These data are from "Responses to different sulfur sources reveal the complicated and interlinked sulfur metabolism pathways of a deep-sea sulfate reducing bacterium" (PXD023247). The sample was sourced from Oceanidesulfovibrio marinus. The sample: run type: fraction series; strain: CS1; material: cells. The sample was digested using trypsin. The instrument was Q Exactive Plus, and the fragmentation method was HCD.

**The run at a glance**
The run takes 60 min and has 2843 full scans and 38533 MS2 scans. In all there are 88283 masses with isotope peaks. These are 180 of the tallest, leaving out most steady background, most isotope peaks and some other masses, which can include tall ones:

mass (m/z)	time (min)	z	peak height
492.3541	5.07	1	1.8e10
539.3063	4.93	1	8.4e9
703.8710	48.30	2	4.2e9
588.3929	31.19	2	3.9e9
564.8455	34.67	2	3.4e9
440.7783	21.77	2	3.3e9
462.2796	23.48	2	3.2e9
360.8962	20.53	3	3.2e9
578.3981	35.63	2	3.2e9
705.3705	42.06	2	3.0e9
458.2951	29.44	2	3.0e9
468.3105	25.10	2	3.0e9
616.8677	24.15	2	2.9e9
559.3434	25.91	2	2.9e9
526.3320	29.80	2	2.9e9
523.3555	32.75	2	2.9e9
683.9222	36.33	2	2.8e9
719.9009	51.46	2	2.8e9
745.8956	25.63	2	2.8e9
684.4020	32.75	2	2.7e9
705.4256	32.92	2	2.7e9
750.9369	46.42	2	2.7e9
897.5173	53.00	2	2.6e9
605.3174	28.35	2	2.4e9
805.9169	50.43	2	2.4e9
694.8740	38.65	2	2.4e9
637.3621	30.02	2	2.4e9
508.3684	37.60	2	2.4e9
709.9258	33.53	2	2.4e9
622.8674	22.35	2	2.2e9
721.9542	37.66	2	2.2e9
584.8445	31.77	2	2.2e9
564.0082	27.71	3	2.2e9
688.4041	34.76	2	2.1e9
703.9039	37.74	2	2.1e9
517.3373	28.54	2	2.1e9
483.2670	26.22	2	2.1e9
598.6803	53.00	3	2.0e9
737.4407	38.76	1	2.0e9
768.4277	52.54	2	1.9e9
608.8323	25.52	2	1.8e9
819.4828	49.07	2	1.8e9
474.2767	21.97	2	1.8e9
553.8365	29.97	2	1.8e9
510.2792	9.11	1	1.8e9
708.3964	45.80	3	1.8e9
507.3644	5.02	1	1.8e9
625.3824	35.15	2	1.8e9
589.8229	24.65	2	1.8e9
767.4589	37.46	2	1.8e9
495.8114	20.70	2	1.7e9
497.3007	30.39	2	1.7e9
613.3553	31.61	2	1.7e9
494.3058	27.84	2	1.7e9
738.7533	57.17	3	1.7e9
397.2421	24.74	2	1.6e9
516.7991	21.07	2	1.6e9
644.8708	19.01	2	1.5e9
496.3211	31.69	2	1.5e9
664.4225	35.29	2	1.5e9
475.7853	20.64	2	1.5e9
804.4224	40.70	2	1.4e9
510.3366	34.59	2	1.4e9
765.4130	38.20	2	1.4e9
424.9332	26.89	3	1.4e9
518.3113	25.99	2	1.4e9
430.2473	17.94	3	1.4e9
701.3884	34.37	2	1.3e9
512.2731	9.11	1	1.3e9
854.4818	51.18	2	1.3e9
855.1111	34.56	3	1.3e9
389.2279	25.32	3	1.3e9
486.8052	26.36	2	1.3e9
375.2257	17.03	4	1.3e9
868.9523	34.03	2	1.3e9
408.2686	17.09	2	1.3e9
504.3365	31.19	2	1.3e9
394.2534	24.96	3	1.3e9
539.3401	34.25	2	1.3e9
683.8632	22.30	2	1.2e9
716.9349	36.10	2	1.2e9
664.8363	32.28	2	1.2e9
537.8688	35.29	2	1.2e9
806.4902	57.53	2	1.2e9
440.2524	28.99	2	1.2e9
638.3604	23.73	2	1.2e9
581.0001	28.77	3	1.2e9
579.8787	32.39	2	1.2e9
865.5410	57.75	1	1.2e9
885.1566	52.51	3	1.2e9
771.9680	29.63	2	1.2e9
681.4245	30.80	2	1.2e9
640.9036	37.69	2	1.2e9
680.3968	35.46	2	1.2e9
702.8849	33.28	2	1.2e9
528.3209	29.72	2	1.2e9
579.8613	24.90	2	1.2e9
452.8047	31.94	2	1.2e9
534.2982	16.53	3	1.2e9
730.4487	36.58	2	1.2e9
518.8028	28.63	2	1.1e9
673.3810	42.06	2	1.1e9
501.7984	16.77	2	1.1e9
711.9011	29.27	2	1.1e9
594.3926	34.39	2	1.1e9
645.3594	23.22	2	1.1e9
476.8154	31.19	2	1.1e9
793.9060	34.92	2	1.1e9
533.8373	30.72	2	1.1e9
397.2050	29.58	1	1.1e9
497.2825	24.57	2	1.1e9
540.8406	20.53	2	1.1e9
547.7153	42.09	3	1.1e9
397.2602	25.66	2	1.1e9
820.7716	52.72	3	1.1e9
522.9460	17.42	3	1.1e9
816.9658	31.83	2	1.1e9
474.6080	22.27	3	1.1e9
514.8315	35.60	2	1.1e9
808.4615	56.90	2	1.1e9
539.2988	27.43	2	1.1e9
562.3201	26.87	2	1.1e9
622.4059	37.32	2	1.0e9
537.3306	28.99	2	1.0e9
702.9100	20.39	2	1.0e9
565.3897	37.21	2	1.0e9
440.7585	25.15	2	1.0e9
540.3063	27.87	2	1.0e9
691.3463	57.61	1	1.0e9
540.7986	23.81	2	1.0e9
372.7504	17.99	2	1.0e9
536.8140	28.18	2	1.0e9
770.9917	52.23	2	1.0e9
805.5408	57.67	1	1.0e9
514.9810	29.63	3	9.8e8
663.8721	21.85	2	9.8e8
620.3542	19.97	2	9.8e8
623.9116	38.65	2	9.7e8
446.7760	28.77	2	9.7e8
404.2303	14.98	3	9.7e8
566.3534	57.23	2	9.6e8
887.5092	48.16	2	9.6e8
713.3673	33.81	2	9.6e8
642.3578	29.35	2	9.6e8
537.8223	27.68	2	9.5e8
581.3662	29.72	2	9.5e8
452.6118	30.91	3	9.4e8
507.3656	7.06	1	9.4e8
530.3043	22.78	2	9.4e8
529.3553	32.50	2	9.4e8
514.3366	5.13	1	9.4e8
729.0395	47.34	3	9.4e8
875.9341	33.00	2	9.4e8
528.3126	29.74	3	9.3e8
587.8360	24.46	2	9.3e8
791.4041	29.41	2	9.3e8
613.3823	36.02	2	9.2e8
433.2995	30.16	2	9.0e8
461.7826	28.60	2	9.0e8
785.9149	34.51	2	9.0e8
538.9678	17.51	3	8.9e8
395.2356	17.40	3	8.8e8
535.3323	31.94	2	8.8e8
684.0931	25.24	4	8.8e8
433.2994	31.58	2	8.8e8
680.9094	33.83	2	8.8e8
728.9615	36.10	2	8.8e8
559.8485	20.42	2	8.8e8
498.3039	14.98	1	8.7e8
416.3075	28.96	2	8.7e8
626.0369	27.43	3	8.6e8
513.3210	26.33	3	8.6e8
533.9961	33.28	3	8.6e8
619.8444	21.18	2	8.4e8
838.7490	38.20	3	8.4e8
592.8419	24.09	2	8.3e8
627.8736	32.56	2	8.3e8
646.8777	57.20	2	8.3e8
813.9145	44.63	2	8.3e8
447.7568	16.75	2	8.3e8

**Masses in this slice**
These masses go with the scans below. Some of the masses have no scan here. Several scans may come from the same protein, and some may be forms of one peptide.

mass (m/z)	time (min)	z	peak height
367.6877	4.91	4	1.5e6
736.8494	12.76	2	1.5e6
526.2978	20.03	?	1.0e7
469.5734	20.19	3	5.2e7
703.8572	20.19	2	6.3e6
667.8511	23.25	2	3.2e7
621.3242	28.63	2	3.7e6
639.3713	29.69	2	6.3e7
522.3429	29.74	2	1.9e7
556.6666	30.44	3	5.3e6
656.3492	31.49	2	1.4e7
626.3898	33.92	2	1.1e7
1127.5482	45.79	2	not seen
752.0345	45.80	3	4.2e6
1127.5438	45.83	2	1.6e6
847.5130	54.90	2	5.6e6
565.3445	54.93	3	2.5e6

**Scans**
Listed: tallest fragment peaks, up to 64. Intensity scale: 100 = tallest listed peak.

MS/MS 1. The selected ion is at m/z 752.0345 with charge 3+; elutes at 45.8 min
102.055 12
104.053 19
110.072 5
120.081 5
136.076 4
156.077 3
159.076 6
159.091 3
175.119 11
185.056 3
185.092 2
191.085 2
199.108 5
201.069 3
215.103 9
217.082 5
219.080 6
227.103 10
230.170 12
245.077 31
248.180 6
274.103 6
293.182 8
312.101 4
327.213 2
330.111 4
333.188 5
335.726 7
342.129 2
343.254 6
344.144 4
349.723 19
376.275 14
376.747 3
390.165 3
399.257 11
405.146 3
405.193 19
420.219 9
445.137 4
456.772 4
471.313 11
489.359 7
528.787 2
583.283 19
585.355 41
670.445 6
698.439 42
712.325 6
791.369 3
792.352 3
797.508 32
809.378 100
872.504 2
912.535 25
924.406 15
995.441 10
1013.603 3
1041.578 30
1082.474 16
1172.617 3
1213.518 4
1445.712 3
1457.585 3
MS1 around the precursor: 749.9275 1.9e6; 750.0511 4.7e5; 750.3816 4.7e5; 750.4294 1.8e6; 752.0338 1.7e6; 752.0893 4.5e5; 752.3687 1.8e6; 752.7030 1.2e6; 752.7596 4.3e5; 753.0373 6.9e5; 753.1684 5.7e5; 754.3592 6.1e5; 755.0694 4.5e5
Fragment annotation: y(1) 175.119 | y(3) 333.188 | y(4) 420.219 | y(5) 583.283 | y(6) 712.325 | y(7) 809.378 | y(7)^2 405.193 | y(8) 924.406 | y(9) 995.441 | y(10) 1082.474 | y(11) 1213.518 | y(13) 1457.585 | b(1) 343.254 | b(2) 471.313 | b(3) 585.355 | b(4) 698.439 | b(5) 797.508 | b(6) 912.535 | b(7) 1041.578 | b(8) 1172.617 | b(11) 1445.712 | y(7)-H2O 791.369 | y(7)-NH3 792.352 | a(4) 670.445 | SA internal 159.076 | MS-CO internal 191.085 | PE-CO internal 199.108 | MS-H2O internal 201.069 | VD internal 215.103 | DE-CO internal 217.082 | MS internal 219.080 | PE internal 227.103 | DE internal 245.077 | SAD internal 274.103 | DPE internal 342.129 | VDE internal 344.144 | PEY internal 390.165 | MSAD internal 405.146 | E immonium 102.055 | M immonium 104.053 | Y immonium 136.076 | intact tag 230.170
Proposed peptide: (tmt)-LQNLVDEMSADPEYSGTR (confidence 0.99)

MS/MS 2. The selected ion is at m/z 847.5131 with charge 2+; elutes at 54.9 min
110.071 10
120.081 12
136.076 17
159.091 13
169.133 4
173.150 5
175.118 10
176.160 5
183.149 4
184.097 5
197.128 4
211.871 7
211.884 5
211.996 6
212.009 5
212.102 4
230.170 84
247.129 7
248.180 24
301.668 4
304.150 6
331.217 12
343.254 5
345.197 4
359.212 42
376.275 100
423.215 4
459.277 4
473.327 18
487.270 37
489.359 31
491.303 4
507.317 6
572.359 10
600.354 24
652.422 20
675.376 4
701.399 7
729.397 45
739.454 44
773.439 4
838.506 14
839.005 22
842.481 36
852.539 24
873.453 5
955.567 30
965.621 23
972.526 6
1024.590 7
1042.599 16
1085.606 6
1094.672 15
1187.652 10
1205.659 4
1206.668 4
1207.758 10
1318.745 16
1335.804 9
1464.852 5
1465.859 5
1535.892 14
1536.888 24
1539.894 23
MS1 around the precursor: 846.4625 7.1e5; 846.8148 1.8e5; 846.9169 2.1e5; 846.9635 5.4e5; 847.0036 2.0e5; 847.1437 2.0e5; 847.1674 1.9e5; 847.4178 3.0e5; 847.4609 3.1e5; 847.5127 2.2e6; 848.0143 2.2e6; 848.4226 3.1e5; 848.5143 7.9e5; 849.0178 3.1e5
Fragment annotation: y(1) 376.275 | y(2) 489.359 | y(3) 652.422 | y(4) 739.454 | y(5) 852.539 | y(6) 965.621 | y(7) 1094.672 | y(8) 1207.758 | y(9) 1335.804 | b(1) 359.212 | b(2) 487.270 | b(3) 600.354 | b(4) 729.397 | b(5) 842.481 | b(6) 955.567 | b(7) 1042.599 | b(8) 1205.659 | b(9) 1318.745 | b(7)-H2O 1024.590 | b(8)-H2O 1187.652 | a(1) 331.217 | a(2) 459.277 | a(3) 572.359 | a(4) 701.399 | p-H2O^2 838.506 | Y immonium 136.076 | intact tag 230.170 | p-H2O^2 M+1 839.005 | b(8) M+1 1206.668
Proposed peptide: (tmt)-EQLELLSYLK(tmt) (confidence 0.99)

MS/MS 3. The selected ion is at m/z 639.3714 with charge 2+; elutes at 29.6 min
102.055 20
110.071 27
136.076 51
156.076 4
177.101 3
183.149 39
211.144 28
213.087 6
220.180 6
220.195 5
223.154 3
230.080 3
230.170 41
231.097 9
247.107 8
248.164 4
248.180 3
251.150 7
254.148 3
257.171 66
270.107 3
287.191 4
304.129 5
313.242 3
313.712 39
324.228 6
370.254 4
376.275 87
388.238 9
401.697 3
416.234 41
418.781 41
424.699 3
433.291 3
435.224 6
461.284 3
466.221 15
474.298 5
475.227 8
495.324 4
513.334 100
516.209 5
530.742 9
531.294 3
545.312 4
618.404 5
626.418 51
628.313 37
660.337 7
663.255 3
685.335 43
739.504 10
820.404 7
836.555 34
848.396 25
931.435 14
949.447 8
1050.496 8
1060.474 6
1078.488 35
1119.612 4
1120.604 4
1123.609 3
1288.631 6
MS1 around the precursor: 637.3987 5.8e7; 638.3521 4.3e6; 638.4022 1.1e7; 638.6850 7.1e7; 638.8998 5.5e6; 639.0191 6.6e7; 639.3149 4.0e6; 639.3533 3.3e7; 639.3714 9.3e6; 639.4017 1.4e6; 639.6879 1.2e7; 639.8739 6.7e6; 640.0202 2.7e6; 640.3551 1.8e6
Fragment annotation: nothing assigned
Proposed peptide: no peptide assigned

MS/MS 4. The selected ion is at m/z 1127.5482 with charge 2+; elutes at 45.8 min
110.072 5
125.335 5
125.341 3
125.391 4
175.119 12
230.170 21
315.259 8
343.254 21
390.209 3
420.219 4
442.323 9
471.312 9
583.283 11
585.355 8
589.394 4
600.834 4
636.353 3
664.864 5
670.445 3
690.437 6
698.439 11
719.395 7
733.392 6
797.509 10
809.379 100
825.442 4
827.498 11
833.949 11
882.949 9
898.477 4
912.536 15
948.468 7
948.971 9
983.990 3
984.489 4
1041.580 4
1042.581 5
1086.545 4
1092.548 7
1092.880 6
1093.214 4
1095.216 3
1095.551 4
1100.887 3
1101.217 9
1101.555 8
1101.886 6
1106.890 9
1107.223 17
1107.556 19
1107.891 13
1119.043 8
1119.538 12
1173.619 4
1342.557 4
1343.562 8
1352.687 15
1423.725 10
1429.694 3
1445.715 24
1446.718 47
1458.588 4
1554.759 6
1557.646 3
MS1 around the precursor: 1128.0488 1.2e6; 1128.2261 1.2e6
Same neutral mass as scan 1, in a different charge state and at about the same time. Recurring here: scan 1's b(5), b(6), b(7), b(11), y(1), y(4), y(5) and y(7).
Fragment annotation: y(1) 175.119 | y(4) 420.219 | y(5) 583.283 | y(7) 809.379 | y(12) 1342.557 | b(1) 343.254 | b(2) 471.312 | b(3) 585.355 | b(4) 698.439 | b(5) 797.509 | b(6) 912.536 | b(7) 1041.580 | b(11) 1445.715 | a(1) 315.259 | a(4) 670.445 | p-NH3^2 1119.043 | intact tag 230.170 | b(7) M+1 1042.581 | p-NH3^2 M+1 1119.538
Proposed peptide: (tmt)-LQNLVDEMSADPEYSGTR (confidence 0.99)

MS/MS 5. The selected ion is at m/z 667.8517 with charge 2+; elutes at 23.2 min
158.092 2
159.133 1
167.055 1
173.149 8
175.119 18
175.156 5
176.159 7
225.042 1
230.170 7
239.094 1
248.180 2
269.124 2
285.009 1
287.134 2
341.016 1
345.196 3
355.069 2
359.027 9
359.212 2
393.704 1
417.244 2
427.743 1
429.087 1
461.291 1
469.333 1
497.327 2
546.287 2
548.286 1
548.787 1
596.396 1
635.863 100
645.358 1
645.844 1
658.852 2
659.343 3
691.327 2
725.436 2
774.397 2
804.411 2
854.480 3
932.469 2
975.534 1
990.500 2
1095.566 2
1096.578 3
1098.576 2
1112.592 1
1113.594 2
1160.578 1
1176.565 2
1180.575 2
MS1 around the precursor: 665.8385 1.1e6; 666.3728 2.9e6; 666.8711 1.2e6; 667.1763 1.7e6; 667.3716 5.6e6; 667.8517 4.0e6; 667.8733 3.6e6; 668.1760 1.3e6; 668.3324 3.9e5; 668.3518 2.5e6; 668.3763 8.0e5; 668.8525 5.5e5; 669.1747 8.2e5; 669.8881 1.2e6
Fragment annotation: y(1) 175.119 | y(8) 990.500 | b(1) 345.196 | b(4) 691.327 | b(5) 804.411 | b(6) 932.469 | b(8) 1160.578 | y(1)-NH3 158.092 | y(2)-NH3 287.134 | intact tag 230.170
Proposed peptide: (tmt)-DNMTIQVER (confidence 0.99)

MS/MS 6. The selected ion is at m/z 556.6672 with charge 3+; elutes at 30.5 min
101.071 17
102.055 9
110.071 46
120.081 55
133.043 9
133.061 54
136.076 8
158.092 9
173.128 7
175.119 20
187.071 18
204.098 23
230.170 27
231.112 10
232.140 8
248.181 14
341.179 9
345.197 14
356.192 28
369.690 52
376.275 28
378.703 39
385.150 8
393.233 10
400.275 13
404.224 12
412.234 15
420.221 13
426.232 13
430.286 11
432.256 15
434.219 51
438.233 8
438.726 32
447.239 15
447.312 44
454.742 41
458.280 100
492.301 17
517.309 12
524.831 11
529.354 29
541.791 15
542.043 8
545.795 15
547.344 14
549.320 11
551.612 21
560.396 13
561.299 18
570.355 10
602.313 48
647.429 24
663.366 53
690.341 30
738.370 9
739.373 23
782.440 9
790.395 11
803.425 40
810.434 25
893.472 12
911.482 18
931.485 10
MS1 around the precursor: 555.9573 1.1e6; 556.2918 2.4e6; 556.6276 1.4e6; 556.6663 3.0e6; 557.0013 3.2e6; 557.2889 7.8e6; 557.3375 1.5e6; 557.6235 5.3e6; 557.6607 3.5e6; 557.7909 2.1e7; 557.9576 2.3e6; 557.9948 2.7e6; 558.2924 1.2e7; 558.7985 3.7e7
Fragment annotation: y(1) 376.275 | y(2) 447.312 | y(3) 560.396 | y(4) 647.429 | b(5)^2 341.179 | b(6) 738.370 | b(6)^2 369.690 | b(7)^2 426.232 | b(8)^2 454.742 | y(2)-NH3 430.286 | b(10)-H2O^2 545.795 | E immonium 102.055 | H immonium 110.071 | intact tag 230.170
Proposed peptide: (tmt)-EHGGAGLGLSIAK(tmt) (confidence 0.99)
Probable second peptide in the scan: (tmt)-AWDHQLEESLGR, charge 3, m/z 557.29; its peaks: y(1) 175.119 | y(2) 232.140 | y(4) 432.256 | y(5) 561.299 | b(3) 602.313 | y(6) 690.341 | b(4) 739.373 | y(7) 803.425 | y(8) 931.485

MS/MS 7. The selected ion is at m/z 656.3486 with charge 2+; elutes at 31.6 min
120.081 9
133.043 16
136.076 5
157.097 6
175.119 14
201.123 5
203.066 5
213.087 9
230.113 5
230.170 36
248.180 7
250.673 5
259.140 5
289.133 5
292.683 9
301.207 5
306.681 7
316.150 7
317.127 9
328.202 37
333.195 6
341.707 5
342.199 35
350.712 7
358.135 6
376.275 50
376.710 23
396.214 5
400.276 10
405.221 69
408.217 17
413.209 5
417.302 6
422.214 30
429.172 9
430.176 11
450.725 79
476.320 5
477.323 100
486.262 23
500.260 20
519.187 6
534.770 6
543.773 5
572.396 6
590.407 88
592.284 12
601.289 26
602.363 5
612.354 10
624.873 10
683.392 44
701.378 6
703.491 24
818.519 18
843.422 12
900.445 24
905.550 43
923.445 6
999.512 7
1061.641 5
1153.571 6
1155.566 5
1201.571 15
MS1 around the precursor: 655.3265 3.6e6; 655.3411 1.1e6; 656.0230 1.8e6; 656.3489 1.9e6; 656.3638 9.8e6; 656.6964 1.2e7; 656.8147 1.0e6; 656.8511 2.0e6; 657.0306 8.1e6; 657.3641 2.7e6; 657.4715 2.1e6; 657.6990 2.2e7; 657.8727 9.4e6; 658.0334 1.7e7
Fragment annotation: y(1) 175.119 | b(6) 923.445 | y(2)-NH3 259.140 | C(cam) immonium 133.043 | Y immonium 136.076 | intact tag 230.170
Proposed peptide: (tmt)-C(cam)YELAGLTR (confidence 0.25)

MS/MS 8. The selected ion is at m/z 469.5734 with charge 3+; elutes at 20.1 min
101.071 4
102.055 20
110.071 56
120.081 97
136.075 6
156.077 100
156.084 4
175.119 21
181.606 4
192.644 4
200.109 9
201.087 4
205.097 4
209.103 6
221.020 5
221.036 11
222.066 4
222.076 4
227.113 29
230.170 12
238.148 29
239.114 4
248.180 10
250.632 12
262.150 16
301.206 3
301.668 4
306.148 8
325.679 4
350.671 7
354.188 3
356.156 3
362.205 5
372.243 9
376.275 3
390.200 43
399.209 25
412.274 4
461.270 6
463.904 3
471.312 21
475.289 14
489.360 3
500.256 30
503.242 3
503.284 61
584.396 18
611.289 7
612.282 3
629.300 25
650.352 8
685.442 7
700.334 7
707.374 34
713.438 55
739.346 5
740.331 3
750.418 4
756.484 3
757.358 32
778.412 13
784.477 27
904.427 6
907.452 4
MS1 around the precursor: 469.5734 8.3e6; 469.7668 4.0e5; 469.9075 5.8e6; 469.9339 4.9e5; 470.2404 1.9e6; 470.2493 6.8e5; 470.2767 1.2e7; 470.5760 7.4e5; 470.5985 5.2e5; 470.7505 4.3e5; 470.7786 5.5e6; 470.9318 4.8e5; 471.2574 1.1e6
Fragment annotation: y(1) 175.119 | y(2) 262.150 | y(3) 399.209 | y(3)^2 200.109 | y(4) 500.256 | y(4)^2 250.632 | y(5) 629.300 | y(6) 700.334 | y(6)^2 350.671 | y(7) 757.358 | y(8) 904.427 | b(1) 390.200 | b(2) 503.284 | b(3) 650.352 | b(4) 707.374 | b(5) 778.412 | b(6) 907.452 | y(5)-H2O 611.289 | y(5)-H2O^2 306.148 | y(7)-H2O 739.346 | y(7)-NH3 740.331 | a(1) 362.205 | a(2) 475.289 | a(5) 750.418 | AE internal 201.087 | FG internal 205.097 | TH internal 239.114 | E immonium 102.055 | H immonium 110.071 | F immonium 120.081 | intact tag 230.170
Proposed peptide: (tmt)-C(cam)IFGAETHSR (confidence 0.99)

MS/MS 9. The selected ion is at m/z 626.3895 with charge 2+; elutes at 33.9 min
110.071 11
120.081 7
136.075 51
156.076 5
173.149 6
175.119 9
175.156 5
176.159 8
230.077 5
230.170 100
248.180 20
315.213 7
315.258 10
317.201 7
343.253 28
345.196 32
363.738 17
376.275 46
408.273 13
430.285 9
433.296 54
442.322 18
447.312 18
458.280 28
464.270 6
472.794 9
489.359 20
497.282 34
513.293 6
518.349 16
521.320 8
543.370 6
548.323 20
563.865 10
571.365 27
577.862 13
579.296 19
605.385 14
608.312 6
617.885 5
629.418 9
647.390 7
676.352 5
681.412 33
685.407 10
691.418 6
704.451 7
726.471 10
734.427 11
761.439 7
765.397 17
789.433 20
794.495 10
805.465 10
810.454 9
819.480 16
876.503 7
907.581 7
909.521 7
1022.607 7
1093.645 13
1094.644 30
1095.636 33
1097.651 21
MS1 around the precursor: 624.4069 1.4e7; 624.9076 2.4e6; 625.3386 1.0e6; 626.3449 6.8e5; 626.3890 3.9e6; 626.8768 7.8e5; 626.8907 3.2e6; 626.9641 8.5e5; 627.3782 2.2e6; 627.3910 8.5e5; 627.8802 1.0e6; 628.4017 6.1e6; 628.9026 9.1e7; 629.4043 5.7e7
Fragment annotation: y(1) 376.275 | y(2) 447.312 | y(3) 518.349 | y(4) 681.412 | y(5) 794.495 | y(6) 907.581 | b(1) 345.196 | b(2) 458.280 | b(3) 571.365 | b(4) 734.427 | b(5) 805.465 | b(6) 876.503 | a(1) 317.201 | a(2) 430.285 | a(3) 543.370 | Y immonium 136.075 | intact tag 230.170
Proposed peptide: (tmt)-DLIYAAK(tmt) (confidence 0.99)

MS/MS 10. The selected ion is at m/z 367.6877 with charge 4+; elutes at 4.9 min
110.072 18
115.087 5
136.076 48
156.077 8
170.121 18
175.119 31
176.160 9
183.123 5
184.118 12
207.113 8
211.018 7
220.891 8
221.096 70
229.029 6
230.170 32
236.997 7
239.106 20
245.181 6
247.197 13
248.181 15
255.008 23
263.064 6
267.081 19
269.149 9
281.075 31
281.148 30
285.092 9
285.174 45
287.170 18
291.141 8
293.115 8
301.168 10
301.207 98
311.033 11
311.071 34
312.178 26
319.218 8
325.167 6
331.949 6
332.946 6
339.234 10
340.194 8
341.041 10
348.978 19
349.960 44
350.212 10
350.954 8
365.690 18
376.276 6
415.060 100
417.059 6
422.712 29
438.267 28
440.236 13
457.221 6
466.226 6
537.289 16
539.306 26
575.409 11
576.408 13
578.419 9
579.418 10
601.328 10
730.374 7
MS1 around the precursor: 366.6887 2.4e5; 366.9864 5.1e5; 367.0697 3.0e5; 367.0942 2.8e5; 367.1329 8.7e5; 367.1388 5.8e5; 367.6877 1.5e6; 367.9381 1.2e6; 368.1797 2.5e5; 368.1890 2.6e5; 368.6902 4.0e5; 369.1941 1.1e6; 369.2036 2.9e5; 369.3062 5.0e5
Fragment annotation: y(1) 175.119 | y(2) 312.178 | y(3) 440.236 | y(4) 537.289 | y(4)^2 269.149 | b(1)^2 184.118 | b(2) 438.267 | b(3) 601.328 | b(3)^2 301.168 | b(4) 730.374 | b(4)^2 365.690 | b(5)^2 422.712 | b(6)^2 466.226 | b(6)-H2O^2 457.221 | a(1) 339.234 | H immonium 110.072 | Y immonium 136.076 | intact tag 230.170
Proposed peptide: (tmt)-HAYENSPQHR (confidence 0.99)

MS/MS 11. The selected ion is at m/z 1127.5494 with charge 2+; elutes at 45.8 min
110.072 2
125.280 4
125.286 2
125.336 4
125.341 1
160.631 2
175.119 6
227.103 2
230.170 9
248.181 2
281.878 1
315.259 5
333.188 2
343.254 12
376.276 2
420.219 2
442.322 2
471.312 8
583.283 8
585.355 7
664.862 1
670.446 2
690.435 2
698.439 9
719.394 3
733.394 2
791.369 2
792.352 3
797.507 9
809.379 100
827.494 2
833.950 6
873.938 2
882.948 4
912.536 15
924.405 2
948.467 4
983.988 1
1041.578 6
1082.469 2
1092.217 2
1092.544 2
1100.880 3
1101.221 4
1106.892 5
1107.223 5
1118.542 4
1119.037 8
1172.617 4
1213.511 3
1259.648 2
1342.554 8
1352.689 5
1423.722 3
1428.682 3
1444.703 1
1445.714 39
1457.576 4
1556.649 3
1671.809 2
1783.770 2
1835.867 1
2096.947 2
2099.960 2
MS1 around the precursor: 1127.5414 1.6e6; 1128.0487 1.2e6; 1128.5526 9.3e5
Same precursor as scan 4 and at about the same time. Recurring here: that scan's b(6), b(7), b(11), y(1), y(4), y(5), y(7) and y(12).
Fragment annotation: y(1) 175.119 | y(3) 333.188 | y(4) 420.219 | y(5) 583.283 | y(7) 809.379 | y(8) 924.405 | y(10) 1082.469 | y(11) 1213.511 | y(12) 1342.554 | y(13) 1457.576 | y(14) 1556.649 | y(16) 1783.770 | b(1) 343.254 | b(2) 471.312 | b(3) 585.355 | b(4) 698.439 | b(5) 797.507 | b(6) 912.536 | b(7) 1041.578 | b(8) 1172.617 | b(9) 1259.648 | b(11) 1445.714 | b(13) 1671.809 | y(7)-H2O 791.369 | y(7)-NH3 792.352 | b(11)-NH3 1428.682 | a(1) 315.259 | a(4) 670.446 | p-H2O^2 1118.542 | p-NH3^2 1119.037 | PE internal 227.103 | intact tag 230.170
Proposed peptide: (tmt)-LQNLVDEMSADPEYSGTR (confidence 0.99)

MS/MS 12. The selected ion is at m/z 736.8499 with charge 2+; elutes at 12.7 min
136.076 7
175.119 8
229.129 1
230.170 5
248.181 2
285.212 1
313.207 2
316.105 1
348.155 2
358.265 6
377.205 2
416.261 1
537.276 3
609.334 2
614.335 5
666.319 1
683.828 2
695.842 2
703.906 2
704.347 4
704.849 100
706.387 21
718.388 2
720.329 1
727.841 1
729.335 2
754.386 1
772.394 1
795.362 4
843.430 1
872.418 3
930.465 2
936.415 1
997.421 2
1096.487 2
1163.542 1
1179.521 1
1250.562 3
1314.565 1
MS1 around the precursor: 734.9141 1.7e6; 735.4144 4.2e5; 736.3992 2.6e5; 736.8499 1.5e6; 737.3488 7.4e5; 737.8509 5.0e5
Fragment annotation: y(1) 175.119 | y(4) 537.276 | y(5) 666.319 | y(6) 795.362 | y(8) 997.421 | y(9) 1096.487 | b(1) 377.205 | b(6) 936.415 | y(2)-NH3 229.129 | b(4)-CH4SO 614.335 | b(6)-CH4SO 872.418 | b(8)-CH4SO 1163.542 | p-CH4SO^2 704.849 | p-H2O^2 727.841 | Y immonium 136.076 | intact tag 230.170
Proposed peptide: (tmt)-M(ox)VSDEEYQAR (confidence 0.99)

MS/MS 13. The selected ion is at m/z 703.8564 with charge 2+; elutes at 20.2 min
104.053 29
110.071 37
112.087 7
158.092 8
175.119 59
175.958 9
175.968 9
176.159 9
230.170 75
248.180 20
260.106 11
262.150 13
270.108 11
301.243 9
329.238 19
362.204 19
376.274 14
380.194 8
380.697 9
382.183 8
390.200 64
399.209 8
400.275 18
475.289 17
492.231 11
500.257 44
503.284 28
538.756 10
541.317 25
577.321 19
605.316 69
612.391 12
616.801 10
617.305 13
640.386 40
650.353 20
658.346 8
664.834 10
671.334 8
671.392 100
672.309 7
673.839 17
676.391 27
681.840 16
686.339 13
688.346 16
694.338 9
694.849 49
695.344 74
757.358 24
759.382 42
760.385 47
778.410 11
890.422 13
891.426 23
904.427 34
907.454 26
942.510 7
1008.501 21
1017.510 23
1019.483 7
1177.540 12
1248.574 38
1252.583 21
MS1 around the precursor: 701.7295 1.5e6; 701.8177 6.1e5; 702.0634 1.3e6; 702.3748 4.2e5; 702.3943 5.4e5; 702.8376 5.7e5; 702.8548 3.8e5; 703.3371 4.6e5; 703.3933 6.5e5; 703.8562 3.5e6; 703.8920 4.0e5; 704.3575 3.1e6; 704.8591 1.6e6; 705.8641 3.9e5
The same neutral mass as scan 8, in a different charge state and at about the same time. Recurring here: that scan's b(5), b(6), y(1), y(2), y(3), y(4), y(7) and y(8).
Fragment annotation: y(1) 175.119 | y(2) 262.150 | y(3) 399.209 | y(4) 500.257 | y(7) 757.358 | y(8) 904.427 | y(9) 1017.510 | b(1) 390.200 | b(2) 503.284 | b(3) 650.353 | b(5) 778.410 | b(6) 907.454 | b(7) 1008.501 | b(9)^2 616.801 | y(1)-NH3 158.092 | y(3)-NH3 382.183 | a(1) 362.204 | a(2) 475.289 | p-H2O^2 694.849 | p-NH3^2 695.344 | H immonium 110.071 | R-NH3 immonium 112.087 | intact tag 230.170 | b(9)^2 M+1 617.305
Proposed peptide: (tmt)-C(cam)IFGAETHSR (confidence 0.99)

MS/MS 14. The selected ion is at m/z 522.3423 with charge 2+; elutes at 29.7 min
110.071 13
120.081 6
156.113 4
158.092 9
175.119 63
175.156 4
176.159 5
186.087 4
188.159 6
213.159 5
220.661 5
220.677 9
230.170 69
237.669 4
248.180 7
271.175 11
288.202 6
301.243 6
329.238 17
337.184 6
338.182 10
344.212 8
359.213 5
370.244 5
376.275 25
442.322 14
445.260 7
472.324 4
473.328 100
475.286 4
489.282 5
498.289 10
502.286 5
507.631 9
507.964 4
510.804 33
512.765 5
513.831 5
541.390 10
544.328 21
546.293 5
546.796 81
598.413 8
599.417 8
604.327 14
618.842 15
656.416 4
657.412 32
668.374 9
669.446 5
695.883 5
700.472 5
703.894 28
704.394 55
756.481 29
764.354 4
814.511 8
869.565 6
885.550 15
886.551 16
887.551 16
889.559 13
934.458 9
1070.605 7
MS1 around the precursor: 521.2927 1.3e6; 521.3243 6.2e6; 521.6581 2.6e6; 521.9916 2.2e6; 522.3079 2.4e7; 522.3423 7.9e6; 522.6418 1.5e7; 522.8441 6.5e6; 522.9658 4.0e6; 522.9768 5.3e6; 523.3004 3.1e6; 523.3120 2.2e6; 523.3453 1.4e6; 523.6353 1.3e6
Fragment annotation: y(1) 175.119 | y(2) 288.202 | y(5) 599.417 | y(6) 700.472 | b(1) 344.212 | b(2) 445.260 | b(3) 544.328 | b(4) 657.412 | b(5) 756.481 | b(6) 869.565 | y(1)-NH3 158.092 | y(2)-NH3 271.175 | y(3)-NH3 370.244 | p-NH3^2 513.831 | intact tag 230.170
Proposed peptide: (tmt)-NTVIVLR (confidence 0.99)

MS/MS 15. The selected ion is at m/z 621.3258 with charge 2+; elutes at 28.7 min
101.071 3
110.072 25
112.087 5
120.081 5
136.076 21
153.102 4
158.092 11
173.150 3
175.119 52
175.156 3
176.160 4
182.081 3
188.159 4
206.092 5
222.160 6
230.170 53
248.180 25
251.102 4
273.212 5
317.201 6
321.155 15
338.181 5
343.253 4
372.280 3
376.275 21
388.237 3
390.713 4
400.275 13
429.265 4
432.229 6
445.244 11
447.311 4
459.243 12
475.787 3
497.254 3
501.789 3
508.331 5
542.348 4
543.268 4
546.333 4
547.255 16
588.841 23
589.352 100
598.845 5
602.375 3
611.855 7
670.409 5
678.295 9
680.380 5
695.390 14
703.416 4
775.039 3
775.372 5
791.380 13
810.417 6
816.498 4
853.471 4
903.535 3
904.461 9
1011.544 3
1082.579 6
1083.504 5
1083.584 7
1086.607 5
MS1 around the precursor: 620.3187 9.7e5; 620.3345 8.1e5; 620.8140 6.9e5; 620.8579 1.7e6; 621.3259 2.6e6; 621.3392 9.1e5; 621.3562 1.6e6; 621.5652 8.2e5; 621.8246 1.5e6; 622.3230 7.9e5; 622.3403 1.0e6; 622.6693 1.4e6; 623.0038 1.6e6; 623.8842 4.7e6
Fragment annotation: y(1) 175.119 | y(2) 338.181 | y(5) 695.390 | y(6) 810.417 | b(1) 317.201 | b(2) 432.229 | b(3) 547.255 | b(4) 678.295 | b(5) 791.380 | b(6) 904.461 | y(1)-NH3 158.092 | y(2)-NH3 321.155 | R-NH3 immonium 112.087 | Y immonium 136.076 | intact tag 230.170
Proposed peptide: (tmt)-SDDMIIYR (confidence 0.99)

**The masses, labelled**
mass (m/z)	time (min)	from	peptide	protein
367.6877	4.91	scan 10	(tmt)-HAYENSPQHR	Phenylacetate-coenzyme A ligase (A0A6P1ZJE3)
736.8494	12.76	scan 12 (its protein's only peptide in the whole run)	(tmt)-M(ox)VSDEEYQAR	AMP-binding protein (A0ABX6NLF6) (rests on one peptide)
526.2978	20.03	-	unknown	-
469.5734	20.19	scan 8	(tmt)-C(cam)IFGAETHSR	Phenylacetate-coenzyme A ligase (A0A6P1ZJE3)
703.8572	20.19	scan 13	(tmt)-C(cam)IFGAETHSR	Phenylacetate-coenzyme A ligase (A0A6P1ZJE3)
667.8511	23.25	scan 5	(tmt)-DNMTIQVER	Phenylacetate-coenzyme A ligase (A0A6P1ZJE3)
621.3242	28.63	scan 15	(tmt)-SDDMIIYR	Phenylacetate-coenzyme A ligase (A0A6P1ZJE3)
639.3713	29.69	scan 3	unknown	-
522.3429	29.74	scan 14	(tmt)-NTVIVLR	histidine kinase (A0A6P1ZE84)
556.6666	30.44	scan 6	(tmt)-EHGGAGLGLSIAK(tmt)	histidine kinase (A0A6P1ZDN6)
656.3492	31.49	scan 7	(tmt)-C(cam)YELAGLTR (only a guess)	Phenylacetate-coenzyme A ligase (A0A6P1ZJE3), if the peptide is right
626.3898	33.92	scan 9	(tmt)-DLIYAAK(tmt)	histidine kinase (A0A6P1ZE84)
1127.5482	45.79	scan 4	(tmt)-LQNLVDEMSADPEYSGTR	histidine kinase (A0A6P1ZE84)
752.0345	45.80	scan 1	(tmt)-LQNLVDEMSADPEYSGTR	histidine kinase (A0A6P1ZE84)
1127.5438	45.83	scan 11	(tmt)-LQNLVDEMSADPEYSGTR	histidine kinase (A0A6P1ZE84)
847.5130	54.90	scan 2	(tmt)-EQLELLSYLK(tmt)	histidine kinase (A0A6P1ZDN6)
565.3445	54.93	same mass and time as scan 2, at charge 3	(tmt)-EQLELLSYLK(tmt)	histidine kinase (A0A6P1ZDN6)

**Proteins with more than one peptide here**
- Scans 1, 4, 9, 11 and 14: 3 peptides of histidine kinase (DQK91_16105, A0A6P1ZE84). These scans cover residues 135-141, 300-317 and 343-349 of its 598 residues.
- Scans 2 and 6: 2 peptides of histidine kinase (DQK91_14385, A0A6P1ZDN6). These scans cover residues 190-199 and 357-369 of its 403 residues.
- Scans 5, 8, 10, 13 and 15: 4 peptides of Phenylacetate-coenzyme A ligase (DQK91_03350, A0A6P1ZJE3). These scans cover residues 30-39, 207-216, 327-334 and 368-376 of its 429 residues. Scan 7 may belong here too.